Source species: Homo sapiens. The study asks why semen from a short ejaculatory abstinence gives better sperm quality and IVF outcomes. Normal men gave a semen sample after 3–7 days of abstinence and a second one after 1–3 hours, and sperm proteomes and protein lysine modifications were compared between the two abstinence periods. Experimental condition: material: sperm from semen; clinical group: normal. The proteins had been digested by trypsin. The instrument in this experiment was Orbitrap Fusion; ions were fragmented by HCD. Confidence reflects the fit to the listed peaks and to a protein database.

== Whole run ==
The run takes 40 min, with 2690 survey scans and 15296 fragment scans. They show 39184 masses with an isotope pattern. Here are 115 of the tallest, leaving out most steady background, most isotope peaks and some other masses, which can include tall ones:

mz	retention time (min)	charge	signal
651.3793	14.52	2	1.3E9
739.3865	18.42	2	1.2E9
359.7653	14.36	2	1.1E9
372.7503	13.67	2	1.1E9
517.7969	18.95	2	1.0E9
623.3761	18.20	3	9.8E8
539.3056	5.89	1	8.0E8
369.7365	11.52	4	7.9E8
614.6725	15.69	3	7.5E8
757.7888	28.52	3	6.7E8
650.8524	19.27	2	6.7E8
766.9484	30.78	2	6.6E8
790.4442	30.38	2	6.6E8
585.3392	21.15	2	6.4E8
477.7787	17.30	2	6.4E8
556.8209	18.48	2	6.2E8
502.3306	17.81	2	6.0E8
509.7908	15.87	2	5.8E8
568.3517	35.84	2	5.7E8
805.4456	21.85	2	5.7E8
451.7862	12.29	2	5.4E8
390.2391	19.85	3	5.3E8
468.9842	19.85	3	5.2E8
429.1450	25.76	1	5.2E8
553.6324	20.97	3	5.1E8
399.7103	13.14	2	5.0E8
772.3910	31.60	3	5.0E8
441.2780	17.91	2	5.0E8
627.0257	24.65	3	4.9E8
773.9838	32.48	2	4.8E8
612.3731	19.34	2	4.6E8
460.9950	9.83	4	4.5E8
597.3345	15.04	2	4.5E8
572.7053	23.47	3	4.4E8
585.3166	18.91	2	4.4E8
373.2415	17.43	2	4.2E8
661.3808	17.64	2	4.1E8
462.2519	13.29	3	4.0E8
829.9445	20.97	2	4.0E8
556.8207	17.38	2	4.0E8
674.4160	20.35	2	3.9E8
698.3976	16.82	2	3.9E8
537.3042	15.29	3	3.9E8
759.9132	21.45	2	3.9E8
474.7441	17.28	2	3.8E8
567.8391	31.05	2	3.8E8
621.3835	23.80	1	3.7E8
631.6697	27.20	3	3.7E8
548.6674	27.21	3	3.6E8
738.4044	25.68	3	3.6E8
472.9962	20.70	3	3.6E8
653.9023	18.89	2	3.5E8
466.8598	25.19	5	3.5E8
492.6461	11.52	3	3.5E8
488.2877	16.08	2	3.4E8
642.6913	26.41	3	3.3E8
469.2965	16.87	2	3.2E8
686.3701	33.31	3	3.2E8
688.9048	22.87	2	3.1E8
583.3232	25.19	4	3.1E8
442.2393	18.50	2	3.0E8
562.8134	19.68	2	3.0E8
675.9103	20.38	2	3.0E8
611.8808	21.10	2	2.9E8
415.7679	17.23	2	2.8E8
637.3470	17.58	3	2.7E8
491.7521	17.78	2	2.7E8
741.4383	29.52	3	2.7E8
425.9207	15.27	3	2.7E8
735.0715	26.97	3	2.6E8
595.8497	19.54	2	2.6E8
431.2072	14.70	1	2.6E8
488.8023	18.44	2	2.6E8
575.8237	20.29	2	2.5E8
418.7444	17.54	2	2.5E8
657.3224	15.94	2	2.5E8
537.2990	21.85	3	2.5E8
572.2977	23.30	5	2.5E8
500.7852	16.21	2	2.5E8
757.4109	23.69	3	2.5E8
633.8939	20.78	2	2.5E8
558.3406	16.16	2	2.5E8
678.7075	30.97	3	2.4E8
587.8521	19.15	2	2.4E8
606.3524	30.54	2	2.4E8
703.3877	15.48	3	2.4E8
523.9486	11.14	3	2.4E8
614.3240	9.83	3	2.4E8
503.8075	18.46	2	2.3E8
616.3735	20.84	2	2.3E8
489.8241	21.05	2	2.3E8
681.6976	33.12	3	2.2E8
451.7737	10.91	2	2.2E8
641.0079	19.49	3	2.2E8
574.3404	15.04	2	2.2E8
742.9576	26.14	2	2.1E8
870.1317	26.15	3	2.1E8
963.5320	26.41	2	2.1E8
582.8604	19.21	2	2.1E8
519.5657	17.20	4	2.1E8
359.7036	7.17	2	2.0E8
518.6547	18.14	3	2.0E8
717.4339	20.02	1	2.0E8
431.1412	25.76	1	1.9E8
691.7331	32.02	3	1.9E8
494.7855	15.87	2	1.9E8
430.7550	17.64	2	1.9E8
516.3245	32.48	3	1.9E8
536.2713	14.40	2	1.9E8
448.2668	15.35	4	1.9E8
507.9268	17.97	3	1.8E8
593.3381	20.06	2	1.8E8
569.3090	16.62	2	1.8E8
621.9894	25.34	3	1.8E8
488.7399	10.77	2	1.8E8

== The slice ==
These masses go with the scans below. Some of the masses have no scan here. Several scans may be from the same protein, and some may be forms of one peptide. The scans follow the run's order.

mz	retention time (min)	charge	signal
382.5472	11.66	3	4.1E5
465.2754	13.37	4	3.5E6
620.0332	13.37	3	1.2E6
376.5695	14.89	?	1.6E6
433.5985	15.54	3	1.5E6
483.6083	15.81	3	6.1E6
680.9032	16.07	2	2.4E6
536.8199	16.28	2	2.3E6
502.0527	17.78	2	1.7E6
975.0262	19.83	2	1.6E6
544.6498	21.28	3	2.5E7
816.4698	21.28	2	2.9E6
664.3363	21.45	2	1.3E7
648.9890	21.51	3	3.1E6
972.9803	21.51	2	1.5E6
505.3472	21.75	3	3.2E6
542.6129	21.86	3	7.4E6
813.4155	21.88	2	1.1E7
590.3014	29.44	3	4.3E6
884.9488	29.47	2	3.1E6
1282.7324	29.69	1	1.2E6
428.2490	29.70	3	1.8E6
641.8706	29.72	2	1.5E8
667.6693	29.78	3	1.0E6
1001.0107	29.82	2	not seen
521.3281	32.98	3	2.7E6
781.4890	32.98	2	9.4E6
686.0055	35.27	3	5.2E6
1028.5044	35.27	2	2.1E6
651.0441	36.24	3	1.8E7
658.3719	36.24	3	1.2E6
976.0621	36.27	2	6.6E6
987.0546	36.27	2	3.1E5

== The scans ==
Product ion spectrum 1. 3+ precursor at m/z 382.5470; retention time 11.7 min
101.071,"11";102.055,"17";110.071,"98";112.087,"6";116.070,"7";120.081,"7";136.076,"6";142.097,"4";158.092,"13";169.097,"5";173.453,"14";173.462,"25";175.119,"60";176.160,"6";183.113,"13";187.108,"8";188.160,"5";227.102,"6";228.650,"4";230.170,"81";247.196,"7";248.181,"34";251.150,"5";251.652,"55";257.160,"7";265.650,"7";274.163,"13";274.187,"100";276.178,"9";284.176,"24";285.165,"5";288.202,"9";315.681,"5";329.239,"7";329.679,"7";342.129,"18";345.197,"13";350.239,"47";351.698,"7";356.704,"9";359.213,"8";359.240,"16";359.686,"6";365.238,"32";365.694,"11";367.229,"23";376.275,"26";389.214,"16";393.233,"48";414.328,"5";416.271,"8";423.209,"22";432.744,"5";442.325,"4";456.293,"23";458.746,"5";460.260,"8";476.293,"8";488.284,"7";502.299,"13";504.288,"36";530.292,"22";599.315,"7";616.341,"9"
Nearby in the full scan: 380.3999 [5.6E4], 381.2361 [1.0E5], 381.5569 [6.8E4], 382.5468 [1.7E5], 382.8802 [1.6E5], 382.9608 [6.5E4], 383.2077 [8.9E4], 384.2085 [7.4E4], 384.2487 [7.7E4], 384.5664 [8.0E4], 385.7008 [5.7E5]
Interpreted peaks:
274.187: y2
110.071: immonium H
230.170: intact tag
175.119: y1
393.233: b1
365.238: a1
530.292: b2
389.214: y3
158.092: y1-NH3
502.299: a2
101.071: immonium Q
616.341: y5
265.650: b2 2+
599.315: y5-NH3
257.160: y2-NH3
488.284: y4
329.679: b3 2+
136.076: immonium Y
112.087: immonium R-NH3
Best candidate: (tmt)-YHQVDVR
Match probability: 99%
Source protein: Protein phosphatase 1 regulatory subunit 36 (PPP1R36, Q96LQ0)

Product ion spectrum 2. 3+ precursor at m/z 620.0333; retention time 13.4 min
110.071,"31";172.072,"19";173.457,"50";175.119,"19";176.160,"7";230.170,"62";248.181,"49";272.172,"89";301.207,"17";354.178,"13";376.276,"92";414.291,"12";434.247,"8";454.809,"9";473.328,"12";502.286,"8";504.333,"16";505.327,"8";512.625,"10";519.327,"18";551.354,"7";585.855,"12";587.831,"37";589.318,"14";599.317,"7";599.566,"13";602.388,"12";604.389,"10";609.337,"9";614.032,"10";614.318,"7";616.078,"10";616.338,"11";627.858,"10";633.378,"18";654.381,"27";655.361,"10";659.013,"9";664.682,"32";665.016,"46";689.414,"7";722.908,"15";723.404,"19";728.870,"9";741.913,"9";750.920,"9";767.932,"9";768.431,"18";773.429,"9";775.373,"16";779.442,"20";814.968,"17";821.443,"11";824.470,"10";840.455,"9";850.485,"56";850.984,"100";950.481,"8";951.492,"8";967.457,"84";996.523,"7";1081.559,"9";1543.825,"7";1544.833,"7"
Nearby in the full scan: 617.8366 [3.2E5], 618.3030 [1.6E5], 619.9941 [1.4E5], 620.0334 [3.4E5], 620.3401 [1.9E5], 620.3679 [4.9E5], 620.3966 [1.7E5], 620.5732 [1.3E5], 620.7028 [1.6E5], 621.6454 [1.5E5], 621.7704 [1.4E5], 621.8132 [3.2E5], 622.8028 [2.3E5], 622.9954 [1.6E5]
Interpreted peaks:
376.276: y1
230.170: intact tag
110.071: immonium H
654.381: y7 2+
779.442: y9 2+
723.404: y8 2+ 13C
519.327: b5 2+
301.207: b1
722.908: y8 2+
414.291: b2
821.443: y5
627.858: b7 2+
614.032: precursor-H2O 3+
604.389: y3
741.913: b9 2+
454.809: b4 2+
951.492: y6 13C
505.327: y2
950.481: y6
551.354: b3
Best candidate: (tmt)-AIHK(tmt)EGC(cam)VEK(tmt)
Match probability: 99%
Source protein: CD63 antigen (CD63, P08962)

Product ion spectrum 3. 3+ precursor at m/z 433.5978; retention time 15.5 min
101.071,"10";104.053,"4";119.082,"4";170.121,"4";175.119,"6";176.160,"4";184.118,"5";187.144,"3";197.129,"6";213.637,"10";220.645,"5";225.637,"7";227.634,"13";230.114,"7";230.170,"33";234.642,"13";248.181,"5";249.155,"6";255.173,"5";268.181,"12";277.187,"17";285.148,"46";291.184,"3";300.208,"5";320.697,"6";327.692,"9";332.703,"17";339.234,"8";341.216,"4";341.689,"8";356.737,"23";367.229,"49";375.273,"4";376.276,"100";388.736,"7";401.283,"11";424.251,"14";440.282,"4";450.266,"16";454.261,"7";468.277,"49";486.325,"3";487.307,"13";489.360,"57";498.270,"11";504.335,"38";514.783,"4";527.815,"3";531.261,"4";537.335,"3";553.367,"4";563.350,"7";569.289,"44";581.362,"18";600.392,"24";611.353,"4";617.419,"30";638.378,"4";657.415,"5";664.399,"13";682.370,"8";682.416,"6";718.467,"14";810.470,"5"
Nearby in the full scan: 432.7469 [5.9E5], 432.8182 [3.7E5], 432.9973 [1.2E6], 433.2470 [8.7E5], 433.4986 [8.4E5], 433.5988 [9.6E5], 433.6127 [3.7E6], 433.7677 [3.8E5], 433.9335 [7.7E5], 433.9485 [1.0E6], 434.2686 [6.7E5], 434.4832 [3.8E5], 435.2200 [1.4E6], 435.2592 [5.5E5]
Interpreted peaks:
376.276: y1
285.148: b3 2+
569.289: b3
504.335: y2
230.170: intact tag
617.419: y3
600.392: y3-NH3
227.634: b2 2+
487.307: y2-NH3
101.071: immonium Q
682.370: b4
341.689: b4 2+
454.261: b2
486.325: y2-H2O
Best candidate: (tmt)-SHDLIQK(tmt)
Match probability: 95%
Source protein: Choline-phosphate cytidylyltransferase B (PCYT1B, Q9Y5K3)

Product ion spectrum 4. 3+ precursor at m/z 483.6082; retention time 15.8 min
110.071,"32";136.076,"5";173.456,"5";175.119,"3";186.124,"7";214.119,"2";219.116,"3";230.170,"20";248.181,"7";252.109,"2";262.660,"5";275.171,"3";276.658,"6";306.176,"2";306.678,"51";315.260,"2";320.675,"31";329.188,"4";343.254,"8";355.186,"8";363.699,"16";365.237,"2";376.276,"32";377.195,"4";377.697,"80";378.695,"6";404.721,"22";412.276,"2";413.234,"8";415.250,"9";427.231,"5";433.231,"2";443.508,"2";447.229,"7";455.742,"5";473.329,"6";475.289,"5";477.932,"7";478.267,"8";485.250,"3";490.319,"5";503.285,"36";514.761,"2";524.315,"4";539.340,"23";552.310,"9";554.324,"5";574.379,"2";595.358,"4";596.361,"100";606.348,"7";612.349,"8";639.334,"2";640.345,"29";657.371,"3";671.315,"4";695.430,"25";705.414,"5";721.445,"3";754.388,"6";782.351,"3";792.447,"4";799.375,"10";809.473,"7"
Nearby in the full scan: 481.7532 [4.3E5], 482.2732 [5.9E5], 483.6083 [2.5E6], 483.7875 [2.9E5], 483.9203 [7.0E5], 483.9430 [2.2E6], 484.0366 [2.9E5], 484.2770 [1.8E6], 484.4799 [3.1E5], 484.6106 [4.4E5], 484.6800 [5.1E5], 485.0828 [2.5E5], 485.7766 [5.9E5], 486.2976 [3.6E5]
Interpreted peaks:
596.361: y3
377.697: b4 2+
503.285: b2
376.276: y1
110.071: immonium H
320.675: b3 2+
640.345: b3
695.430: y4
539.340: y2
230.170: intact tag
343.254: b1
612.349: a3
478.267: precursor-NH3 3+ 13C
477.932: precursor-NH3 3+
186.124: NV-CO internal
809.473: y5
447.229: b6-NH3 2+
754.388: b4
427.231: b5 2+
136.076: immonium Y
475.289: a2
455.742: b6 2+
792.447: y5-NH3
252.109: HN internal
315.260: a1
214.119: NV internal
Best candidate: (tmt)-LC(cam)HNVGYK(tmt)
Match probability: 99%
Source protein: Secreted frizzled-related protein 1 (SFRP1, Q8N474)

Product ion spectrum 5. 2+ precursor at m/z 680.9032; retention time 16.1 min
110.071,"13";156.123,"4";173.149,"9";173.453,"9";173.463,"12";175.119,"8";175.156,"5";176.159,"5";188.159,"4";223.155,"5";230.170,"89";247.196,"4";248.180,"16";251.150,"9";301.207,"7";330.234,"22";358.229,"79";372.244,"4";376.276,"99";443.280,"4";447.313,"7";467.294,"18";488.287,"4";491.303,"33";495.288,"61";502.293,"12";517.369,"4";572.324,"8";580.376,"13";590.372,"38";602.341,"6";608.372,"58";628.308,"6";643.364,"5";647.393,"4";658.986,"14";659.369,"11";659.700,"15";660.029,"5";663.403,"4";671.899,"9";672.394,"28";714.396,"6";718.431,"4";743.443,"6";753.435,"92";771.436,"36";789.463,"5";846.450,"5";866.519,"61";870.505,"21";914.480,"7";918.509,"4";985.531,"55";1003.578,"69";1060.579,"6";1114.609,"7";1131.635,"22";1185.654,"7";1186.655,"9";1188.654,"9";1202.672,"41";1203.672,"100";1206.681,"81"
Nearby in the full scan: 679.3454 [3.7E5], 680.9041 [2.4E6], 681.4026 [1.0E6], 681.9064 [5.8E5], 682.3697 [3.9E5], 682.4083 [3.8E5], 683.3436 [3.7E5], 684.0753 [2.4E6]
Interpreted peaks:
376.276: y1
753.435: y4
230.170: intact tag
358.229: b1
1003.578: y6
866.519: y5
495.288: b2
608.372: b3
985.531: b6
590.372: y3
771.436: b4
491.303: y2
672.394: precursor-NH3 2+
330.234: a1
870.505: b5
467.294: a2
580.376: a3
110.071: immonium H
502.293: y6 2+
671.899: precursor-H2O 2+
251.150: HL internal
743.443: a4
223.155: HL-CO internal
Best candidate: (tmt)-QHLYVDK(tmt)
Match probability: 99%
Source protein: Succinate--CoA ligase [ADP/GDP-forming] subunit alpha, mitochondrial (SUCLG1, P53597)
Further peaks fit a co-eluting peptide: (tmt)-AAAEAAAEAK(tmt) (2+, m/z 680.90): b2 372.244, b3 443.280, y2 447.313, b4 572.324, b5 643.364, y4 647.393, b6 714.396, y5 718.431, y6 789.463, b8 914.480, y7 918.509, y9 1060.579

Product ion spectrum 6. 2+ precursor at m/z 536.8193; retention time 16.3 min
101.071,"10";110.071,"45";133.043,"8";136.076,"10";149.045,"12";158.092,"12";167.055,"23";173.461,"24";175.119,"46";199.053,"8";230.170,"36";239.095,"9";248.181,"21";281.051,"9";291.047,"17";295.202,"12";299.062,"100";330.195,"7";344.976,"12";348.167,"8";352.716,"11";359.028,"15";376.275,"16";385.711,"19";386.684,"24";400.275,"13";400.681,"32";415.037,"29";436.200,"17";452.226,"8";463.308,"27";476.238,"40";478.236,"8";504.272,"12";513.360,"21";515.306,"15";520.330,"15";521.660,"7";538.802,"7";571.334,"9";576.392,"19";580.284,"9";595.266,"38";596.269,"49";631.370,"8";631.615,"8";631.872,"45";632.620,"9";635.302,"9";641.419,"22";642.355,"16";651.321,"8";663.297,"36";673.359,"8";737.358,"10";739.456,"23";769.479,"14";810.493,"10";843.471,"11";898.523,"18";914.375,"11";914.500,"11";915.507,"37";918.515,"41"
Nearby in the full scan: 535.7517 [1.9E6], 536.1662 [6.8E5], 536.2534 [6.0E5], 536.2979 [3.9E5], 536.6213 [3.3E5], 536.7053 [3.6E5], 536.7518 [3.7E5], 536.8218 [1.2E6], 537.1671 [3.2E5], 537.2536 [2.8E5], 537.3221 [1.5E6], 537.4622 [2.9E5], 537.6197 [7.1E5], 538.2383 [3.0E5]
Interpreted peaks:
175.119: y1
230.170: intact tag
641.419: b4
513.360: b3
898.523: b6
769.479: b5
400.275: b2
158.092: y1-NH3
101.071: immonium Q
673.359: y5
Best candidate: (tmt)-GILQQER
Match probability: 90%
Source protein: DnaJ homolog subfamily C member 4 (DNAJC4, Q9NNZ3)
Further peaks fit a co-eluting peptide: (tmt)-TDGC(cam)HAYLSK(tmt) (3+, m/z 537.29): y1 376.275, y2 463.308, y3 576.392, b4 663.297, y4 739.456, y5 810.493

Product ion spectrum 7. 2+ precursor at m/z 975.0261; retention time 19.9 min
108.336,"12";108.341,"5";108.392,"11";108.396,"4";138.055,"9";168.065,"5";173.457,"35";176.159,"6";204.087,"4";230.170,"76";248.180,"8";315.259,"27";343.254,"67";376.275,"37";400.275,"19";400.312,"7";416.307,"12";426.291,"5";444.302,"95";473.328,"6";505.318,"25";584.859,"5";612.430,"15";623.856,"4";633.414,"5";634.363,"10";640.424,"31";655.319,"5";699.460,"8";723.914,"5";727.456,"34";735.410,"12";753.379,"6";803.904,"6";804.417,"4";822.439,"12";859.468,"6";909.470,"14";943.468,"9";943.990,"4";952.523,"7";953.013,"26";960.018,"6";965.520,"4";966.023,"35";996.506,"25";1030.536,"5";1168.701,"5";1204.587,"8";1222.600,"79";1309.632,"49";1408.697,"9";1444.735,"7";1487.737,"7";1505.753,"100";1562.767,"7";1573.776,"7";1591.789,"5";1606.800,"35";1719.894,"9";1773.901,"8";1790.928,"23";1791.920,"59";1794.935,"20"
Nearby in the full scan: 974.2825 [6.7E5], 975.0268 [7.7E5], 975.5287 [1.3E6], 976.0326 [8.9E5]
Interpreted peaks:
1505.753: y12
444.302: b2
1222.600: y9
230.170: intact tag
343.254: b1
1309.632: y10
376.275: y1
1606.800: y13
966.023: precursor-H2O 2+
727.456: b5
640.424: b4
315.259: a1
505.318: y2
996.506: y7
612.430: a4
909.470: y6
822.439: y5
416.307: a2
735.410: y4
634.363: y3
1408.697: y11
1204.587: y9-H2O
699.460: a5
1444.735: b12
1487.737: y12-H2O
1573.776: b13
753.379: y12 2+
803.904: y13 2+
655.319: y10 2+
426.291: b2-H2O
Best candidate: (tmt)-LTPVSPESSSTEEK(tmt)
Match probability: 99%
Source protein: Sequestosome-1 (SQSTM1, Q13501)

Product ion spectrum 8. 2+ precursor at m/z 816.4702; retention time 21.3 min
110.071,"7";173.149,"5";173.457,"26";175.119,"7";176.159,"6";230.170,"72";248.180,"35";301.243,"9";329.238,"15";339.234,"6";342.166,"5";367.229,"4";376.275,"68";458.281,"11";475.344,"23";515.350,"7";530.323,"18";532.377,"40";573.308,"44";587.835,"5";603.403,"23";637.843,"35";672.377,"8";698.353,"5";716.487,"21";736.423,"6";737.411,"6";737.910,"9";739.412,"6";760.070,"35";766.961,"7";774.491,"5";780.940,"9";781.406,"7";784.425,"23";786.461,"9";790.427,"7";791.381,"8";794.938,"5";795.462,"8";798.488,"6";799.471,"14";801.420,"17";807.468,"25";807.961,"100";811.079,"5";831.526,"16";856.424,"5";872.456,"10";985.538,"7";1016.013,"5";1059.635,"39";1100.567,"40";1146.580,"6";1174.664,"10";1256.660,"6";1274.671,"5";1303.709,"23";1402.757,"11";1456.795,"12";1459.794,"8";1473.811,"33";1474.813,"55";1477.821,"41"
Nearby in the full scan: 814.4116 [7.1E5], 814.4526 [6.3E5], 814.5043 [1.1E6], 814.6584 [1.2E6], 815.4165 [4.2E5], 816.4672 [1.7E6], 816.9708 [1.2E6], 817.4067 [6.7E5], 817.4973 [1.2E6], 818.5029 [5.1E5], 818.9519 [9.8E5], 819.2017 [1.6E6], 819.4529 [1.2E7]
Interpreted peaks:
807.961: precursor-NH3 2+
230.170: intact tag
376.275: y1
573.308: b3
1100.567: b8
532.377: y2
1059.635: y7
807.468: precursor-H2O 2+
1303.709: y9
530.323: y7 2+
801.420: b5
831.526: y5
329.238: b1
458.281: b2
872.456: b6
1174.664: y8
301.243: a1
672.377: b4
515.350: y2-NH3
985.538: b7
1256.660: b9
587.835: y8 2+
Best candidate: (tmt)-VEDVEALDRK(tmt)
Match probability: 99%
Source protein: Glycogen phosphorylase, brain form (PYGB, P11216)

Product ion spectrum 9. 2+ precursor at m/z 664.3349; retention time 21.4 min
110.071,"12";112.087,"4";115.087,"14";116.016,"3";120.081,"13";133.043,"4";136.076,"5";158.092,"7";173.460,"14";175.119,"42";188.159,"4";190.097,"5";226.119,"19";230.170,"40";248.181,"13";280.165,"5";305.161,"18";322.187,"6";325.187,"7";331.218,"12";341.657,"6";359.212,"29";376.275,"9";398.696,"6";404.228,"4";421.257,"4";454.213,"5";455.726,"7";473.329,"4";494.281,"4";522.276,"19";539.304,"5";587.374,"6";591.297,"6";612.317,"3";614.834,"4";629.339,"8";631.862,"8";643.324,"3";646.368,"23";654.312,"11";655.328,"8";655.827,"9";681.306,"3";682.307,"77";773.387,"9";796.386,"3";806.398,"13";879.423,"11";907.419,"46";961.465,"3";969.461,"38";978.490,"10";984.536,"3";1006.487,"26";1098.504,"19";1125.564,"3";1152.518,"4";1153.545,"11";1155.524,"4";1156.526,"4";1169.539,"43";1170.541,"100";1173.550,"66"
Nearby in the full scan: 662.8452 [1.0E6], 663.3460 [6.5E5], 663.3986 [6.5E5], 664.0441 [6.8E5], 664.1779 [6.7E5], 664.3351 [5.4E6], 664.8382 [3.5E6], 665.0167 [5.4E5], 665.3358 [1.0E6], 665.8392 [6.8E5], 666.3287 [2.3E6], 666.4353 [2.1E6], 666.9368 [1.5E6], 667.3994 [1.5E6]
Interpreted peaks:
682.307: b3
907.419: b5
175.119: y1
230.170: intact tag
969.461: y7
359.212: b1
1006.487: b6
646.368: y5
226.119: PQ internal
522.276: b2
305.161: y2-NH3
806.398: y6
120.081: immonium F
331.218: a1
654.312: a3
1153.545: b7
879.423: a5
978.490: a6
655.827: precursor-NH3 2+
629.339: y5-NH3
655.328: precursor-H2O 2+
158.092: y1-NH3
325.187: PQV internal
322.187: y2
136.076: immonium Y
112.087: immonium R-NH3
494.281: a2
133.043: immonium C(cam)
404.228: y3-NH3
421.257: y3
1125.564: a7
Best candidate: (tmt)-EYC(cam)PQVFR
Match probability: 99%
Source protein: Phosphatidylinositol 5-phosphate 4-kinase type-2 gamma (PIP4K2C, Q8TBX8)

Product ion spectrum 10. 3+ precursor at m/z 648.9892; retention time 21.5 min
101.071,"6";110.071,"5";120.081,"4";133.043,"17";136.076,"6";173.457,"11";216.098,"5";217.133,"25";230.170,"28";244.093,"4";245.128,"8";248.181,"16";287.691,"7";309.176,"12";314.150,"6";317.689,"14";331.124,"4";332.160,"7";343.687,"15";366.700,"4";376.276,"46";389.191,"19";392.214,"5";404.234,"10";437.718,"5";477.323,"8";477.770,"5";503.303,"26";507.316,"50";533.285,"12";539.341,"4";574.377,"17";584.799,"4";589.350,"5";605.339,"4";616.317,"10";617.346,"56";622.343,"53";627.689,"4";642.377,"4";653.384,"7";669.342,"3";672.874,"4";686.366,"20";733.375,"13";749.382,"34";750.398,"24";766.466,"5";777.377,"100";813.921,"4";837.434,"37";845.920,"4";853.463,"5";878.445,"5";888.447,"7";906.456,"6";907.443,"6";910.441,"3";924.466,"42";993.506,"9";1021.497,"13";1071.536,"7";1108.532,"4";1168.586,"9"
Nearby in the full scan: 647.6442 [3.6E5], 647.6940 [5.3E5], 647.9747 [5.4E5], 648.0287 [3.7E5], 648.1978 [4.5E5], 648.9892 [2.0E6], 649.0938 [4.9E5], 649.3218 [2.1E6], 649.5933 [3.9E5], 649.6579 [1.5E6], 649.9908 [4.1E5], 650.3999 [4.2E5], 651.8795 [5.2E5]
Interpreted peaks:
777.377: b5
617.346: b4
622.343: y3
507.316: y2
376.276: y1
924.466: y6
837.434: y5
749.382: a5
230.170: intact tag
503.303: b3
217.133: PF-CO internal
750.398: y4
133.043: immonium C(cam)
1021.497: b7
733.375: y4-NH3
404.234: b2
993.506: a7
1168.586: y8
245.128: PF internal
1071.536: y7
332.160: PFS internal
314.150: PFS-H2O internal
101.071: immonium Q
906.456: y6-H2O
907.443: y6-NH3
589.350: a4
216.098: SQ internal
1108.532: b8
120.081: immonium F
584.799: y8 2+
366.700: y4-H2O 2+
331.124: SQD internal
244.093: QD internal
Best candidate: (tmt)-SSVNC(cam)PFSSQDMK(tmt)
Match probability: 99%
Source protein: ATP-dependent RNA helicase A (DHX9, Q08211)

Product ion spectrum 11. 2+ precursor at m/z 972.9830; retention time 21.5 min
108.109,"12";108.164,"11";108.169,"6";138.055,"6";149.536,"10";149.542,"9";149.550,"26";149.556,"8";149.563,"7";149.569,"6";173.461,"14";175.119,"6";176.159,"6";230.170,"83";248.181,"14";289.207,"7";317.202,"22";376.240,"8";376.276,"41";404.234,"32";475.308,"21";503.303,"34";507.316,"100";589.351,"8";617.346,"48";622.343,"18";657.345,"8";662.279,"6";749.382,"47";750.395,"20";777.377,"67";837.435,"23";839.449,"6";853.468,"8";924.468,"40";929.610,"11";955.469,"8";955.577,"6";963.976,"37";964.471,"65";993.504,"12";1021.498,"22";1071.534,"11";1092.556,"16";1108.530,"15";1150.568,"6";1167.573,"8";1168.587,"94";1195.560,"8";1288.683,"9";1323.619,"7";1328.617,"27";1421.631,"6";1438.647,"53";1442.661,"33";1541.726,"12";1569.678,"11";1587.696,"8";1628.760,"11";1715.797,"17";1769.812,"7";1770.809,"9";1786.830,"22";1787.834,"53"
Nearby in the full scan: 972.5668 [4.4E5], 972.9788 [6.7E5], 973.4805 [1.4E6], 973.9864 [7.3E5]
Same neutral mass as scan 10, in a different charge state and at about the same time. Shared peaks include scan 10's y1, y2, y3, y4, y5, y6, y7 and y8.
Interpreted peaks:
507.316: y2
1168.587: y8
230.170: intact tag
777.377: b5
964.471: precursor-NH3 2+
1438.647: b11
617.346: b4
749.382: a5
376.276: y1
924.468: y6
963.976: precursor-H2O 2+
503.303: b3
1442.661: y10
404.234: b2
1328.617: y9
837.435: y5
317.202: b1
1021.498: b7
475.308: a3
750.395: y4
622.343: y3
1108.530: b8
1541.726: y11
993.504: a7
1071.534: y7
1628.760: y12
1569.678: b12
376.240: a2
589.351: a4
1195.560: b9
1167.573: a9
289.207: a1
1323.619: b10
1421.631: b11-NH3
1150.568: y8-H2O
662.279: PFSSQD internal
Best candidate: (tmt)-SSVNC(cam)PFSSQDMK(tmt)
Match probability: 99%
Source protein: ATP-dependent RNA helicase A (DHX9, Q08211)

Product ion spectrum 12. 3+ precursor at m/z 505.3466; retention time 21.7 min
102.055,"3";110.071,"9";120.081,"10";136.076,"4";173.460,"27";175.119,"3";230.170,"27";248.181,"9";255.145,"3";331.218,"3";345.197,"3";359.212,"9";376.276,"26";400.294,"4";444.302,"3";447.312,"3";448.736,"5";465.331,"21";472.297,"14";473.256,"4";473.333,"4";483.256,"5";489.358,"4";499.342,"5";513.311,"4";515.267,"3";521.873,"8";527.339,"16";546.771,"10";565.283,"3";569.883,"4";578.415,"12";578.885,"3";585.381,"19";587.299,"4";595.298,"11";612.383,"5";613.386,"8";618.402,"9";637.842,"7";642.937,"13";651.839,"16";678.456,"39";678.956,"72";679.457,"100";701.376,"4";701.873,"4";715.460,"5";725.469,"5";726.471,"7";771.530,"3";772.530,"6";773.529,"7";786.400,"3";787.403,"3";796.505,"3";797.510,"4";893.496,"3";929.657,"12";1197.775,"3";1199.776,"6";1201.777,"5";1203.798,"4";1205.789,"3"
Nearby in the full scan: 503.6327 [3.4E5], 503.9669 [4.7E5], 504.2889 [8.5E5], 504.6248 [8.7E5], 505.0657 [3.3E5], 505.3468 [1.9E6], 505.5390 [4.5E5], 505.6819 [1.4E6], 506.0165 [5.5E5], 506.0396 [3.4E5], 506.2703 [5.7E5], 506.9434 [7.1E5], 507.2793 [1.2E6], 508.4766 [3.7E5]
Interpreted peaks:
230.170: intact tag
376.276: y1
465.331: y4 2+
585.381: b3
472.297: b2
929.657: y4
578.415: y6 2+
359.212: b1
521.873: y5 2+
499.342: precursor-H2O 3+
569.883: b6 2+
331.218: a1
444.302: a2
102.055: immonium E
Best candidate: (tmt)-ELLPVK(tmt)K(tmt)
Match probability: 98%
Source protein: ATP-dependent RNA helicase A (DHX9, Q08211)

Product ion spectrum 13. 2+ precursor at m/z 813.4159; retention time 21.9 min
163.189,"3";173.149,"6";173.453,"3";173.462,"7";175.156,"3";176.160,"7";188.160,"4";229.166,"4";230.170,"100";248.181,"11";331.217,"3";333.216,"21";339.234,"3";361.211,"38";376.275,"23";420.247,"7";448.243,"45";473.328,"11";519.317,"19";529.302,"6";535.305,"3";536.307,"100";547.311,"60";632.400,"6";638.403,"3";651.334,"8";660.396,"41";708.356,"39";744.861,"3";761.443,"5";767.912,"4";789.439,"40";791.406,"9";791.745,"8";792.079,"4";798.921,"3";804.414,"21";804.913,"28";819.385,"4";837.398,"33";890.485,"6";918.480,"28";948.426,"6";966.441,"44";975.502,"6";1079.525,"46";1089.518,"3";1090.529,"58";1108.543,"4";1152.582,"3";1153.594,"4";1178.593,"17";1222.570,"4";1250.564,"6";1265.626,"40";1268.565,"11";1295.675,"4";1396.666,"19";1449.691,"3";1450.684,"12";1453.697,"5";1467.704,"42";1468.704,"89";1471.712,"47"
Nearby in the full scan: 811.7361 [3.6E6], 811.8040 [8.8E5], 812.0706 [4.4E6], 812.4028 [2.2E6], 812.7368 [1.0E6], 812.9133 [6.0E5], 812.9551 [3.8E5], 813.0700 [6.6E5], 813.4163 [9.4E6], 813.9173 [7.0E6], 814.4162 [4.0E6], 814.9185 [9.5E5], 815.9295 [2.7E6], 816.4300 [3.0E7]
Interpreted peaks:
536.307: y2
230.170: intact tag
547.311: b3
1090.529: b8
1079.525: y7
448.243: b2
966.441: y6
660.396: b4
1265.626: y9
789.439: b5
708.356: y4
361.211: b1
837.398: y5
804.913: precursor-H2O 2+ 13C
918.480: b6
376.275: y1
333.216: a1
804.414: precursor-H2O 2+
519.317: a3
1178.593: y8
651.334: y3
420.247: a2
948.426: y6-H2O
975.502: b7
529.302: b3-H2O
1250.564: b9
632.400: a4
890.485: a6
761.443: a5
819.385: y5-H2O
1222.570: a9
Best candidate: (tmt)-MSVIEEGDC(cam)K(tmt)
Match probability: 99%
Source protein: Glycogen phosphorylase, brain form (PYGB, P11216)

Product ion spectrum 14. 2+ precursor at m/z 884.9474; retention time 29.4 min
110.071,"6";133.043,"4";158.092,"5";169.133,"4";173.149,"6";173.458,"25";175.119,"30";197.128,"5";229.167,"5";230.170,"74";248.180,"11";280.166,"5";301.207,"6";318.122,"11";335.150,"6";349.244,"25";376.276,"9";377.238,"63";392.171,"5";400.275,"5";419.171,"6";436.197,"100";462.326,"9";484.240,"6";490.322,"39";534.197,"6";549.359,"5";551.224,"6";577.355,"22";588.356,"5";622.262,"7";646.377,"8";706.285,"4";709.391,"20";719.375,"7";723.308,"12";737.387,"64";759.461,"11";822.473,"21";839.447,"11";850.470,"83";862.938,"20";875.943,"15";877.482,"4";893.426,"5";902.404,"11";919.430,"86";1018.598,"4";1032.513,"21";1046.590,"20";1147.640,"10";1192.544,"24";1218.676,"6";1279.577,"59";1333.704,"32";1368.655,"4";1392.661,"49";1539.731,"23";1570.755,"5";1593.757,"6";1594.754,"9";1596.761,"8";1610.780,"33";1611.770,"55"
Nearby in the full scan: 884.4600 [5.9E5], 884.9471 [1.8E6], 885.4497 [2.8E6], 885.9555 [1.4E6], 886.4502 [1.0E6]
Interpreted peaks:
436.197: y3
919.430: y8
850.470: b5
230.170: intact tag
737.387: b4
377.238: b1
1279.577: y11
1392.661: y12
490.322: b2
1333.704: b10
175.119: y1
349.244: a1
1192.544: y10
577.355: b3
822.473: a5
1032.513: y9
709.391: a4
1046.590: b7
875.943: precursor-H2O 2+
723.308: y6
902.404: y8-NH3
318.122: y2-NH3
1147.640: b8
462.326: a2
622.262: y5
719.375: b4-H2O
335.150: y2
551.224: y4
1218.676: b9
419.171: y3-NH3
484.240: PVTAD internal
534.197: y4-NH3
158.092: y1-NH3
197.128: PV internal
549.359: a3
169.133: PV-CO internal
1018.598: a7
706.285: y6-NH3
133.043: immonium C(cam)
Best candidate: (tmt)-FLSC(cam)LPVTADTC(cam)R
Match probability: 99%
Source protein: Lamin tail domain-containing protein 2 (LMNTD2, Q8IXW0)

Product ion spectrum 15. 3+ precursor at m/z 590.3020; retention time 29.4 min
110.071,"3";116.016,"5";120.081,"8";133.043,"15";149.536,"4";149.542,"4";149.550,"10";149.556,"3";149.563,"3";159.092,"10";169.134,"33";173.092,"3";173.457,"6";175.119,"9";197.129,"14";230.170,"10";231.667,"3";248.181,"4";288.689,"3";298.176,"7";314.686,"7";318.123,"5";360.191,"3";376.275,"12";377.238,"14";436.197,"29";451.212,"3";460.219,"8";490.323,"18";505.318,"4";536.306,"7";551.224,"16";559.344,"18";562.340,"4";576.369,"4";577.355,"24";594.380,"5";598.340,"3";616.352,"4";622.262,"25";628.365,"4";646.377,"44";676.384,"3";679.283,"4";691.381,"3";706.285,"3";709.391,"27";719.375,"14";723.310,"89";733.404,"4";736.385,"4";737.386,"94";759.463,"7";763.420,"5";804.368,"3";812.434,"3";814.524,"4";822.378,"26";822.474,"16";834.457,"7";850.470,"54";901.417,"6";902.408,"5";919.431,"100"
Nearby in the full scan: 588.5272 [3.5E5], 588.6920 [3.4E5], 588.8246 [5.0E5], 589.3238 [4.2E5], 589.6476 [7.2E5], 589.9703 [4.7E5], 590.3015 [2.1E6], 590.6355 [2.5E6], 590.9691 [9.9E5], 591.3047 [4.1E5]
The same neutral mass as scan 14, at another charge and at about the same time. Recurring here: that scan's b4, b5, y1, y3, y4, y5, y6 and y8.
Interpreted peaks:
919.431: y8
737.386: b4
723.310: y6
850.470: b5
169.134: PV-CO internal
436.197: y3
709.391: a4
822.378: y7
622.262: y5
577.355: b3
559.344: b3-H2O
490.323: b2
551.224: y4
822.474: a5
133.043: immonium C(cam)
377.238: b1
197.129: PV internal
719.375: b4-H2O
230.170: intact tag
175.119: y1
120.081: immonium F
460.219: y8 2+
298.176: PVT internal
901.417: y8-H2O
902.408: y8-NH3
318.123: y2-NH3
451.212: y8-H2O 2+
706.285: y6-NH3
804.368: y7-H2O
173.092: TA internal
Best candidate: (tmt)-FLSC(cam)LPVTADTC(cam)R
Match probability: 99%
Source protein: Lamin tail domain-containing protein 2 (LMNTD2, Q8IXW0)

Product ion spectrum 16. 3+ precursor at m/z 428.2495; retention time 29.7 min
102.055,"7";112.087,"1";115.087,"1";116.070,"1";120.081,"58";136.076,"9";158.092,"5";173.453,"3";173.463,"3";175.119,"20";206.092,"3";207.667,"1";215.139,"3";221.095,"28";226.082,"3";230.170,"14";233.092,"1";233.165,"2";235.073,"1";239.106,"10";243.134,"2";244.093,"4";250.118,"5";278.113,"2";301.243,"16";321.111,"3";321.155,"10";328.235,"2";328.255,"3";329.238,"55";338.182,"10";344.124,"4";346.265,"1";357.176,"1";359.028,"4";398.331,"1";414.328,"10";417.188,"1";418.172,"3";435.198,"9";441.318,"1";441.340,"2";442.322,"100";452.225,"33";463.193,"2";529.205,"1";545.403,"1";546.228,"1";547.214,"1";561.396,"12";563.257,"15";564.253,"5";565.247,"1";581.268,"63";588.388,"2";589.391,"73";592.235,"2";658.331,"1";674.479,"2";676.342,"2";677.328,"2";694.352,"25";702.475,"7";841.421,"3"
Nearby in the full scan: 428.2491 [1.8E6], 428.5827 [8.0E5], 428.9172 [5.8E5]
Interpreted peaks:
442.322: b2
589.391: b3
581.268: y4
120.081: immonium F
329.238: b1
452.225: y3
694.352: y5
175.119: y1
301.243: a1
563.257: y4-H2O
230.170: intact tag
561.396: a3
414.328: a2
321.155: y2-NH3
338.182: y2
136.076: immonium Y
435.198: y3-NH3
102.055: immonium E
702.475: b4
158.092: y1-NH3
250.118: NY-CO internal
244.093: EN internal
841.421: y6
215.139: LE-CO internal
226.082: EN-H2O internal
243.134: LE internal
278.113: NY internal
677.328: y5-NH3
676.342: y5-H2O
674.479: a4
112.087: immonium R-NH3
357.176: LEN internal
Best candidate: (tmt)-VIFLENYR
Match probability: 99%
Source protein: Glycogen phosphorylase, brain form (PYGB, P11216) (or a close relative)

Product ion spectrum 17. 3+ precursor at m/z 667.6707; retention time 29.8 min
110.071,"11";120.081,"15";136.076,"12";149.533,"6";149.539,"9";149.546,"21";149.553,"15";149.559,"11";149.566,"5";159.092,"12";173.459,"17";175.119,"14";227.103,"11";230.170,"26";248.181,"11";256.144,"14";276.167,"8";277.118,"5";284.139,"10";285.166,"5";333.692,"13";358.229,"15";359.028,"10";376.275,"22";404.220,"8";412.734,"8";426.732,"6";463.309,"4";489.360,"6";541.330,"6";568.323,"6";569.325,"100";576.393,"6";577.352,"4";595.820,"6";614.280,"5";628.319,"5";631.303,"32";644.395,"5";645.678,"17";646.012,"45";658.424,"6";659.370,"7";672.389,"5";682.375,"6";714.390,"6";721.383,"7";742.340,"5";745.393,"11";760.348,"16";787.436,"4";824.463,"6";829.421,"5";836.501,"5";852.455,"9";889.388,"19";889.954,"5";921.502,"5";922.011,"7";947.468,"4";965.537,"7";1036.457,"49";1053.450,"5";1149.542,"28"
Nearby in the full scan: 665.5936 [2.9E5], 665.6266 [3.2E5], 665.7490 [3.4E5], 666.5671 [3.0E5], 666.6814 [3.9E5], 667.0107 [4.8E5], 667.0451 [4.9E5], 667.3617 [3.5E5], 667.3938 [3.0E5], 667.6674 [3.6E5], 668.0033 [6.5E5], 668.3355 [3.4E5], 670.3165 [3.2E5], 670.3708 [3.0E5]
Interpreted peaks:
569.325: b4
1036.457: y8
631.303: y5
1149.542: y9
230.170: intact tag
889.388: y7
760.348: y6
358.229: b2
120.081: immonium F
175.119: y1
256.144: PW-CO internal
159.092: immonium W
227.103: EP internal
284.139: PW internal
852.455: b6
276.167: y2
965.537: b7
541.330: a4
824.463: a6
614.280: y5-NH3
742.340: y6-H2O
277.118: FE internal
Best candidate: (tmt)-GAPNPWLFEEPEETR
Match probability: 99%
Source protein: Syntaxin-8 (STX8, Q9UNK0)

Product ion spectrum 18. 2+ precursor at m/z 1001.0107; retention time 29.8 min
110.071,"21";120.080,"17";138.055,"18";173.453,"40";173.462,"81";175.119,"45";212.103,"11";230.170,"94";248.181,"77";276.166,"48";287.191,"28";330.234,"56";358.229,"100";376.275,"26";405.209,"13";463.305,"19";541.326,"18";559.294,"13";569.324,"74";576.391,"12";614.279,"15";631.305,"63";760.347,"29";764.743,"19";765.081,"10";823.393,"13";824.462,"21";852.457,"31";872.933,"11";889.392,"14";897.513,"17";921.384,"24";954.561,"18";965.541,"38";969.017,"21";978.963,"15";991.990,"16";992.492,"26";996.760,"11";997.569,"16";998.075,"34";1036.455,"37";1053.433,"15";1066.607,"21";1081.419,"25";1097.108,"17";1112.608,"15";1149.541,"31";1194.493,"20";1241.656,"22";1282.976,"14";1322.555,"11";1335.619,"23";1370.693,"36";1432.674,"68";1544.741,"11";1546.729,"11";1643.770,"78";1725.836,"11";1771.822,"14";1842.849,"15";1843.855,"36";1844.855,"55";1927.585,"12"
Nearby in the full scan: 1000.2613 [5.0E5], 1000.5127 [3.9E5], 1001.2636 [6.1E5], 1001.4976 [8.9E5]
The same neutral mass as scan 17, at another charge and at about the same time. The peaks in common include that scan's b7, y1, y2, y5, y6, y7, y8 and y9.
Interpreted peaks:
358.229: b2
230.170: intact tag
1643.770: y13
569.324: b4
1432.674: y11
631.305: y5
330.234: a2
276.166: y2
175.119: y1
965.541: b7
1036.455: y8
1370.693: b10
1149.541: y9
852.457: b6
760.347: y6
287.191: b1
992.492: precursor-NH3 2+
1335.619: y10
1241.656: b9
824.462: a6
541.326: a4
120.080: immonium F
991.990: precursor-H2O 2+
1112.608: b8
614.279: y5-NH3
889.392: y7
405.209: y3
212.103: PN internal
1725.836: b13
1546.729: y12
Best candidate: (tmt)-GAPNPWLFEEPEETR
Match probability: 90%
Source protein: Syntaxin-8 (STX8, Q9UNK0)

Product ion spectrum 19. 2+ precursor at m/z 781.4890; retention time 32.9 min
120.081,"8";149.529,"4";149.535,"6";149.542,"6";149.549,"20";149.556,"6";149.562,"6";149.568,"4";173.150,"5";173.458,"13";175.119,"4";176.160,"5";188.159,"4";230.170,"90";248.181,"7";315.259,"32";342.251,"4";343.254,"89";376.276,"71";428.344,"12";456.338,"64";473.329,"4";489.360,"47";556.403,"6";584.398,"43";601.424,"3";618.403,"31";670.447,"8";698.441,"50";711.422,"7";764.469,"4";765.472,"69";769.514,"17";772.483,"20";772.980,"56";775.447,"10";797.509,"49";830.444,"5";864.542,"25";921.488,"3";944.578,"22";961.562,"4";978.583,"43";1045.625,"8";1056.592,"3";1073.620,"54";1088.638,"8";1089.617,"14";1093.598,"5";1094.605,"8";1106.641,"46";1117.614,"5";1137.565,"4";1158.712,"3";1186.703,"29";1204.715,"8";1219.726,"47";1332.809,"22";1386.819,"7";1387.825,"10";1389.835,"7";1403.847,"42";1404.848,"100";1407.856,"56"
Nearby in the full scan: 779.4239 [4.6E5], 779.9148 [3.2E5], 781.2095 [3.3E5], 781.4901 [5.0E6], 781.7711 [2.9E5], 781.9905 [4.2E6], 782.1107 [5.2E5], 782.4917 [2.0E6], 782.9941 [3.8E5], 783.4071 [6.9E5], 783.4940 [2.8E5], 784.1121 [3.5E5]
Interpreted peaks:
230.170: intact tag
343.254: b1
376.276: y1
765.472: y4
456.338: b2
772.980: precursor-NH3 2+
1073.620: b7
698.441: b4
797.509: b5
1219.726: y8
489.360: y2
1106.641: y7
978.583: y6
584.398: b3
315.259: a1
618.403: y3
1186.703: b8
864.542: y5
944.578: b6
772.483: precursor-H2O 2+
769.514: a5
1089.617: y7-NH3
428.344: a2
670.447: a4
1045.625: a7
120.081: immonium F
1088.638: y7-H2O
556.403: a3
961.562: y6-NH3
1158.712: a8
1056.592: b7-NH3
Best candidate: (tmt)-LIQNVFEIK(tmt)
Match probability: 99%
Source protein: Exocyst complex component 5 (EXOC5, O00471)

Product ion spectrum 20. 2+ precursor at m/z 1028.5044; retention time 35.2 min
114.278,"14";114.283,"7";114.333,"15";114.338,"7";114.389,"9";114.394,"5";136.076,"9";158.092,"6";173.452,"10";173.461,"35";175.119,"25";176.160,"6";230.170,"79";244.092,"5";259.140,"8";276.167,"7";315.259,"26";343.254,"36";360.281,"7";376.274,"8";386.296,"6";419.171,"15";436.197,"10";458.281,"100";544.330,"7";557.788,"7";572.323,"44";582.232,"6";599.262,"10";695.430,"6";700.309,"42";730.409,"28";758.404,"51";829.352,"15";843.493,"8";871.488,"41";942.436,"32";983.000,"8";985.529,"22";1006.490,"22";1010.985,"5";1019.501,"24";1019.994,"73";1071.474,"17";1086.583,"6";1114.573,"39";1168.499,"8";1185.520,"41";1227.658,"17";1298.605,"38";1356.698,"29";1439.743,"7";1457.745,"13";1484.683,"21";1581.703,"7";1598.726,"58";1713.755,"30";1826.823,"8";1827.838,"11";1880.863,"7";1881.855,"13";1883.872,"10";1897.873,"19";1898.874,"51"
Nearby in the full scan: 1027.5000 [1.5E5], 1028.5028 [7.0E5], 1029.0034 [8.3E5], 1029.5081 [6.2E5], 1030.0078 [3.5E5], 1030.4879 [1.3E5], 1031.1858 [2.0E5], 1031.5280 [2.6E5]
Interpreted peaks:
458.281: b2
230.170: intact tag
1019.994: precursor-NH3 2+
1598.726: y12
758.404: b4
572.323: b3
700.309: y5
871.488: b5
1185.520: y9
1114.573: b7
1298.605: y10
343.254: b1
942.436: y7
1713.755: y13
1356.698: b9
730.409: a4
315.259: a1
175.119: y1
1019.501: precursor-H2O 2+
985.529: b6
1484.683: y11
1227.658: b8
1071.474: y8
419.171: y3-NH3
829.352: y6
1457.745: b10
436.197: y3
599.262: y4
136.076: immonium Y
259.140: y2-NH3
1168.499: y9-NH3
843.493: a5
276.167: y2
544.330: a3
1581.703: y12-NH3
1439.743: b10-H2O
1086.583: a7
158.092: y1-NH3
582.232: y4-NH3
244.092: NE internal
Best candidate: (tmt)-LDNWLNELETYC(cam)TR
Match probability: 99%
Source protein: Ras-related protein Rab-18 (RAB18, Q9NP72)

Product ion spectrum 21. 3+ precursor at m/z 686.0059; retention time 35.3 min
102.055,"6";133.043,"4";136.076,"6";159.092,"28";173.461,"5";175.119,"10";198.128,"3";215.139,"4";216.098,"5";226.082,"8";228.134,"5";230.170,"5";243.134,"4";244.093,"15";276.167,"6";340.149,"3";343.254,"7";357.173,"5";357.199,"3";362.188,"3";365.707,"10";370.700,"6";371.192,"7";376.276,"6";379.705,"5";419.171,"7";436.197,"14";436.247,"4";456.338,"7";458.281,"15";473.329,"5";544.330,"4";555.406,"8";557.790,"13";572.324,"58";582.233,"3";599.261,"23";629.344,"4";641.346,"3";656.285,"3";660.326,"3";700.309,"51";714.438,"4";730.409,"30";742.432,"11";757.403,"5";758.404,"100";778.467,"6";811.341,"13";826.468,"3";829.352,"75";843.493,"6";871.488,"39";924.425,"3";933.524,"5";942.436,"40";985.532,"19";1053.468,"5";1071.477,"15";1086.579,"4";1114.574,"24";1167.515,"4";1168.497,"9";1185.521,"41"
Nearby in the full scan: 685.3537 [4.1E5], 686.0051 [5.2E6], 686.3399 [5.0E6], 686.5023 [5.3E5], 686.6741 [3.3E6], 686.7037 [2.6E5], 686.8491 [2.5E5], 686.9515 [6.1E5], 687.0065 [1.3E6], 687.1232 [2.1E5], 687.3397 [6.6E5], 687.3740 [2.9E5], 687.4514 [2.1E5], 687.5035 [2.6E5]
The same neutral mass as scan 20, in a different charge state and at about the same time. Recurring here: that scan's y2, y3, y4, y5, y6, y7, y8 and y9.
Interpreted peaks:
758.404: b4
829.352: y6
572.324: b3
700.309: y5
1185.521: y9
942.436: y7
871.488: b5
730.409: a4
159.092: immonium W
1114.574: b7
599.261: y4
985.532: b6
1071.477: y8
458.281: b2
244.093: NE internal
436.197: y3
811.341: y6-H2O
175.119: y1
1168.497: y9-NH3
226.082: NE-H2O internal
343.254: b1
419.171: y3-NH3
276.167: y2
102.055: immonium E
136.076: immonium Y
843.493: a5
230.170: intact tag
216.098: NE-CO internal
228.134: LN internal
1053.468: y8-H2O
215.139: EL-CO internal
1086.579: a7
1167.515: y9-H2O
133.043: immonium C(cam)
544.330: a3
243.134: EL internal
582.233: y4-NH3
924.425: y7-H2O
Best candidate: (tmt)-LDNWLNELETYC(cam)TR
Match probability: 99%
Source protein: Ras-related protein Rab-18 (RAB18, Q9NP72)

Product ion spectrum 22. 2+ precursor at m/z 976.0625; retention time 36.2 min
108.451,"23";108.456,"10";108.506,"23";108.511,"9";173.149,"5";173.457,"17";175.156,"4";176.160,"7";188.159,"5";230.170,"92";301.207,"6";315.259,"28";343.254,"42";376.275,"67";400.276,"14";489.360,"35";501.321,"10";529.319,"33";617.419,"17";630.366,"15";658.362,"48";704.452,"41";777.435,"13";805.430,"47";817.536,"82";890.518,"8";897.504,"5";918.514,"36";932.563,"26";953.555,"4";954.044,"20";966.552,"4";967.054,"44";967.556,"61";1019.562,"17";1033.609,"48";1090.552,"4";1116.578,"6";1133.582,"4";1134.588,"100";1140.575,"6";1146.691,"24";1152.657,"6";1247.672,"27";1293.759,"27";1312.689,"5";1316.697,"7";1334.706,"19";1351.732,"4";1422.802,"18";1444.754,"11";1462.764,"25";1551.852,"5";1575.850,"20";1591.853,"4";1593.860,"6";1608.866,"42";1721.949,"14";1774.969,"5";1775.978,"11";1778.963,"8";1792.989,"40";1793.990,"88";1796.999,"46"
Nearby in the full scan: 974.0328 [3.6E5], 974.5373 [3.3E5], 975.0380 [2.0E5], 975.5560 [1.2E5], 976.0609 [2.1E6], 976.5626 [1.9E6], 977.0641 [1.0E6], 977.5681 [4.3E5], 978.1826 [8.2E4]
Interpreted peaks:
1134.588: b8
230.170: intact tag
817.536: y5
376.275: y1
967.556: precursor-NH3 2+
658.362: b4
1033.609: y7
805.430: b5
967.054: precursor-H2O 2+
343.254: b1
1608.866: y12
704.452: y4
918.514: b6
489.360: y2
529.319: b3
315.259: a1
1293.759: y9
1247.672: b9
932.563: y6
1462.764: b11
1146.691: y8
1575.850: b12
1334.706: b10
1422.802: y10
617.419: y3
1019.562: b7
630.366: a4
400.276: b2
777.435: a5
1444.754: b11-H2O
501.321: a3
890.518: a6
1316.697: b10-H2O
1116.578: b8-H2O
1551.852: y11
1591.853: y12-NH3
Best candidate: (tmt)-IGEEFLTDLSQLK(tmt)
Match probability: 99%
Source protein: Glycogen phosphorylase, brain form (PYGB, P11216)

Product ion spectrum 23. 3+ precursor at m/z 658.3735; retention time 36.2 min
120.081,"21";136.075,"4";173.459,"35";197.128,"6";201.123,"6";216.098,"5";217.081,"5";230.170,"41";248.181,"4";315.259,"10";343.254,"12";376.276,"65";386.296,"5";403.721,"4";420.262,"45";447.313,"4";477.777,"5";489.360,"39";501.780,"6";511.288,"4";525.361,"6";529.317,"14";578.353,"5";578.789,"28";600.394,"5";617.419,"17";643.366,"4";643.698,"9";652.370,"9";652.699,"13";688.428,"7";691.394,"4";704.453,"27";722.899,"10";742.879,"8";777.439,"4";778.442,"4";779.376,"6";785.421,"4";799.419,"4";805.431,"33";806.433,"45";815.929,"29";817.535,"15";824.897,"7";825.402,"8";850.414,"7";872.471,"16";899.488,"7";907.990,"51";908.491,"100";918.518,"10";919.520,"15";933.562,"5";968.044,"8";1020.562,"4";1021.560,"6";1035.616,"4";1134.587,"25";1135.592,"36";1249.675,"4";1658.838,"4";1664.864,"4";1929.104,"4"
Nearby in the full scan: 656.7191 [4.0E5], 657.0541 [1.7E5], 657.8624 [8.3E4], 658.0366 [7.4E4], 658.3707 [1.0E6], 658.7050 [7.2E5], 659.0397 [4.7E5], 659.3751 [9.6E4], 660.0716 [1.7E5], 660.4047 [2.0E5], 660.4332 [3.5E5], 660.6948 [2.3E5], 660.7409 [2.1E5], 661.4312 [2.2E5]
Compared with scan 22, the neutral mass is about 21.99 Da heavier. The peaks in common include that scan's b3, b5, b6, y1, y2, y3, y4 and y5.
Interpreted peaks:
376.276: y1
230.170: intact tag
489.360: y2
805.431: b5
815.929: y12 2+
704.453: y4
120.081: immonium F
617.419: y3
817.535: y5
529.317: b3
652.699: precursor-NH3 3+
343.254: b1
918.518: b6
315.259: a1
722.899: y10 2+
652.370: precursor-H2O 3+
477.777: y6 2+
600.394: y3-NH3
777.439: a5
Best candidate: (tmt)-IGEEFLTDLSQLK(tmt) and a sodium ion in place of a proton (+21.982 Da), position not fixed by the fragments
Match probability: 90%
Source protein: Glycogen phosphorylase, brain form (PYGB, P11216)

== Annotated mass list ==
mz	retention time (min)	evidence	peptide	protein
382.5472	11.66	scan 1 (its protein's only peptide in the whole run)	(tmt)-YHQVDVR	PPP1R36 (rests on one peptide)
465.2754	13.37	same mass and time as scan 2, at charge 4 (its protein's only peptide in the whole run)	(tmt)-AIHK(tmt)EGC(cam)VEK(tmt)	CD63 (rests on one peptide)
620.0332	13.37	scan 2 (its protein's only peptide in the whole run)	(tmt)-AIHK(tmt)EGC(cam)VEK(tmt)	CD63 (rests on one peptide)
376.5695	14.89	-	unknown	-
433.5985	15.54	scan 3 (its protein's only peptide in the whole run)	(tmt)-SHDLIQK(tmt)	PCYT1B (rests on one peptide)
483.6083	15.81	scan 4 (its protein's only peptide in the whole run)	(tmt)-LC(cam)HNVGYK(tmt)	SFRP1 (rests on one peptide)
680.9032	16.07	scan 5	(tmt)-QHLYVDK(tmt)	SUCLG1
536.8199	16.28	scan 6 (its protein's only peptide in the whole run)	(tmt)-GILQQER	DNAJC4 (rests on one peptide)
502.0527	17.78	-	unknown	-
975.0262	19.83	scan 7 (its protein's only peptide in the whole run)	(tmt)-LTPVSPESSSTEEK(tmt)	SQSTM1 (rests on one peptide)
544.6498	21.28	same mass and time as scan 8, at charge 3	(tmt)-VEDVEALDRK(tmt)	PYGB
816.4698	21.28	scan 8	(tmt)-VEDVEALDRK(tmt)	PYGB
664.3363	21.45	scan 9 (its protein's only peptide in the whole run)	(tmt)-EYC(cam)PQVFR	PIP4K2C (rests on one peptide)
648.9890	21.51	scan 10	(tmt)-SSVNC(cam)PFSSQDMK(tmt)	DHX9
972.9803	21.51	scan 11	(tmt)-SSVNC(cam)PFSSQDMK(tmt)	DHX9
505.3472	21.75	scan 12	(tmt)-ELLPVK(tmt)K(tmt)	DHX9
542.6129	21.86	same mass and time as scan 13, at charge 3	(tmt)-MSVIEEGDC(cam)K(tmt)	PYGB
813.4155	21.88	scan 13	(tmt)-MSVIEEGDC(cam)K(tmt)	PYGB
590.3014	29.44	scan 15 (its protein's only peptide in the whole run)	(tmt)-FLSC(cam)LPVTADTC(cam)R	LMNTD2 (rests on one peptide)
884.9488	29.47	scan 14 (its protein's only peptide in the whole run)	(tmt)-FLSC(cam)LPVTADTC(cam)R	LMNTD2 (rests on one peptide)
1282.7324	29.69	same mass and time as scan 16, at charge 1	(tmt)-VIFLENYR	PYGB (or a close relative)
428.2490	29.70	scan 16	(tmt)-VIFLENYR	PYGB (or a close relative)
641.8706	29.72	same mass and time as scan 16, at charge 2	(tmt)-VIFLENYR	PYGB (or a close relative)
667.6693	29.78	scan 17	(tmt)-GAPNPWLFEEPEETR	STX8
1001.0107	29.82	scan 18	(tmt)-GAPNPWLFEEPEETR	STX8
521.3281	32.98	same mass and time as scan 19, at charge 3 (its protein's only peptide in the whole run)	(tmt)-LIQNVFEIK(tmt)	EXOC5 (rests on one peptide)
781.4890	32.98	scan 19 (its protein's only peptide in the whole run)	(tmt)-LIQNVFEIK(tmt)	EXOC5 (rests on one peptide)
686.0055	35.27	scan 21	(tmt)-LDNWLNELETYC(cam)TR	RAB18
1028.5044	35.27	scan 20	(tmt)-LDNWLNELETYC(cam)TR	RAB18
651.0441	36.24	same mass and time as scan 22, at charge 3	(tmt)-IGEEFLTDLSQLK(tmt)	PYGB
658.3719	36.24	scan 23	(tmt)-IGEEFLTDLSQLK(tmt) + a sodium ion in place of a proton (+21.982 Da) (site open)	PYGB
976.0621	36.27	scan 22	(tmt)-IGEEFLTDLSQLK(tmt)	PYGB
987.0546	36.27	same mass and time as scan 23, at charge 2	(tmt)-IGEEFLTDLSQLK(tmt), carrying a sodium ion in place of a proton (+21.982 Da) at an undetermined site	PYGB

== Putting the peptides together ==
- Scans 8, 13, 16, 22 and 23: 4 peptides of Glycogen phosphorylase, brain form (PYGB, P11216). These scans cover residues 429-438, 508-520, 643-650 and 716-725 of its 843 residues. 1 of the peptides could also come from a close relative.
- Scans 10, 11 and 12: 2 peptides of ATP-dependent RNA helicase A (DHX9, Q08211). These scans cover residues 386-392 and 1025-1037 of its 1270 residues.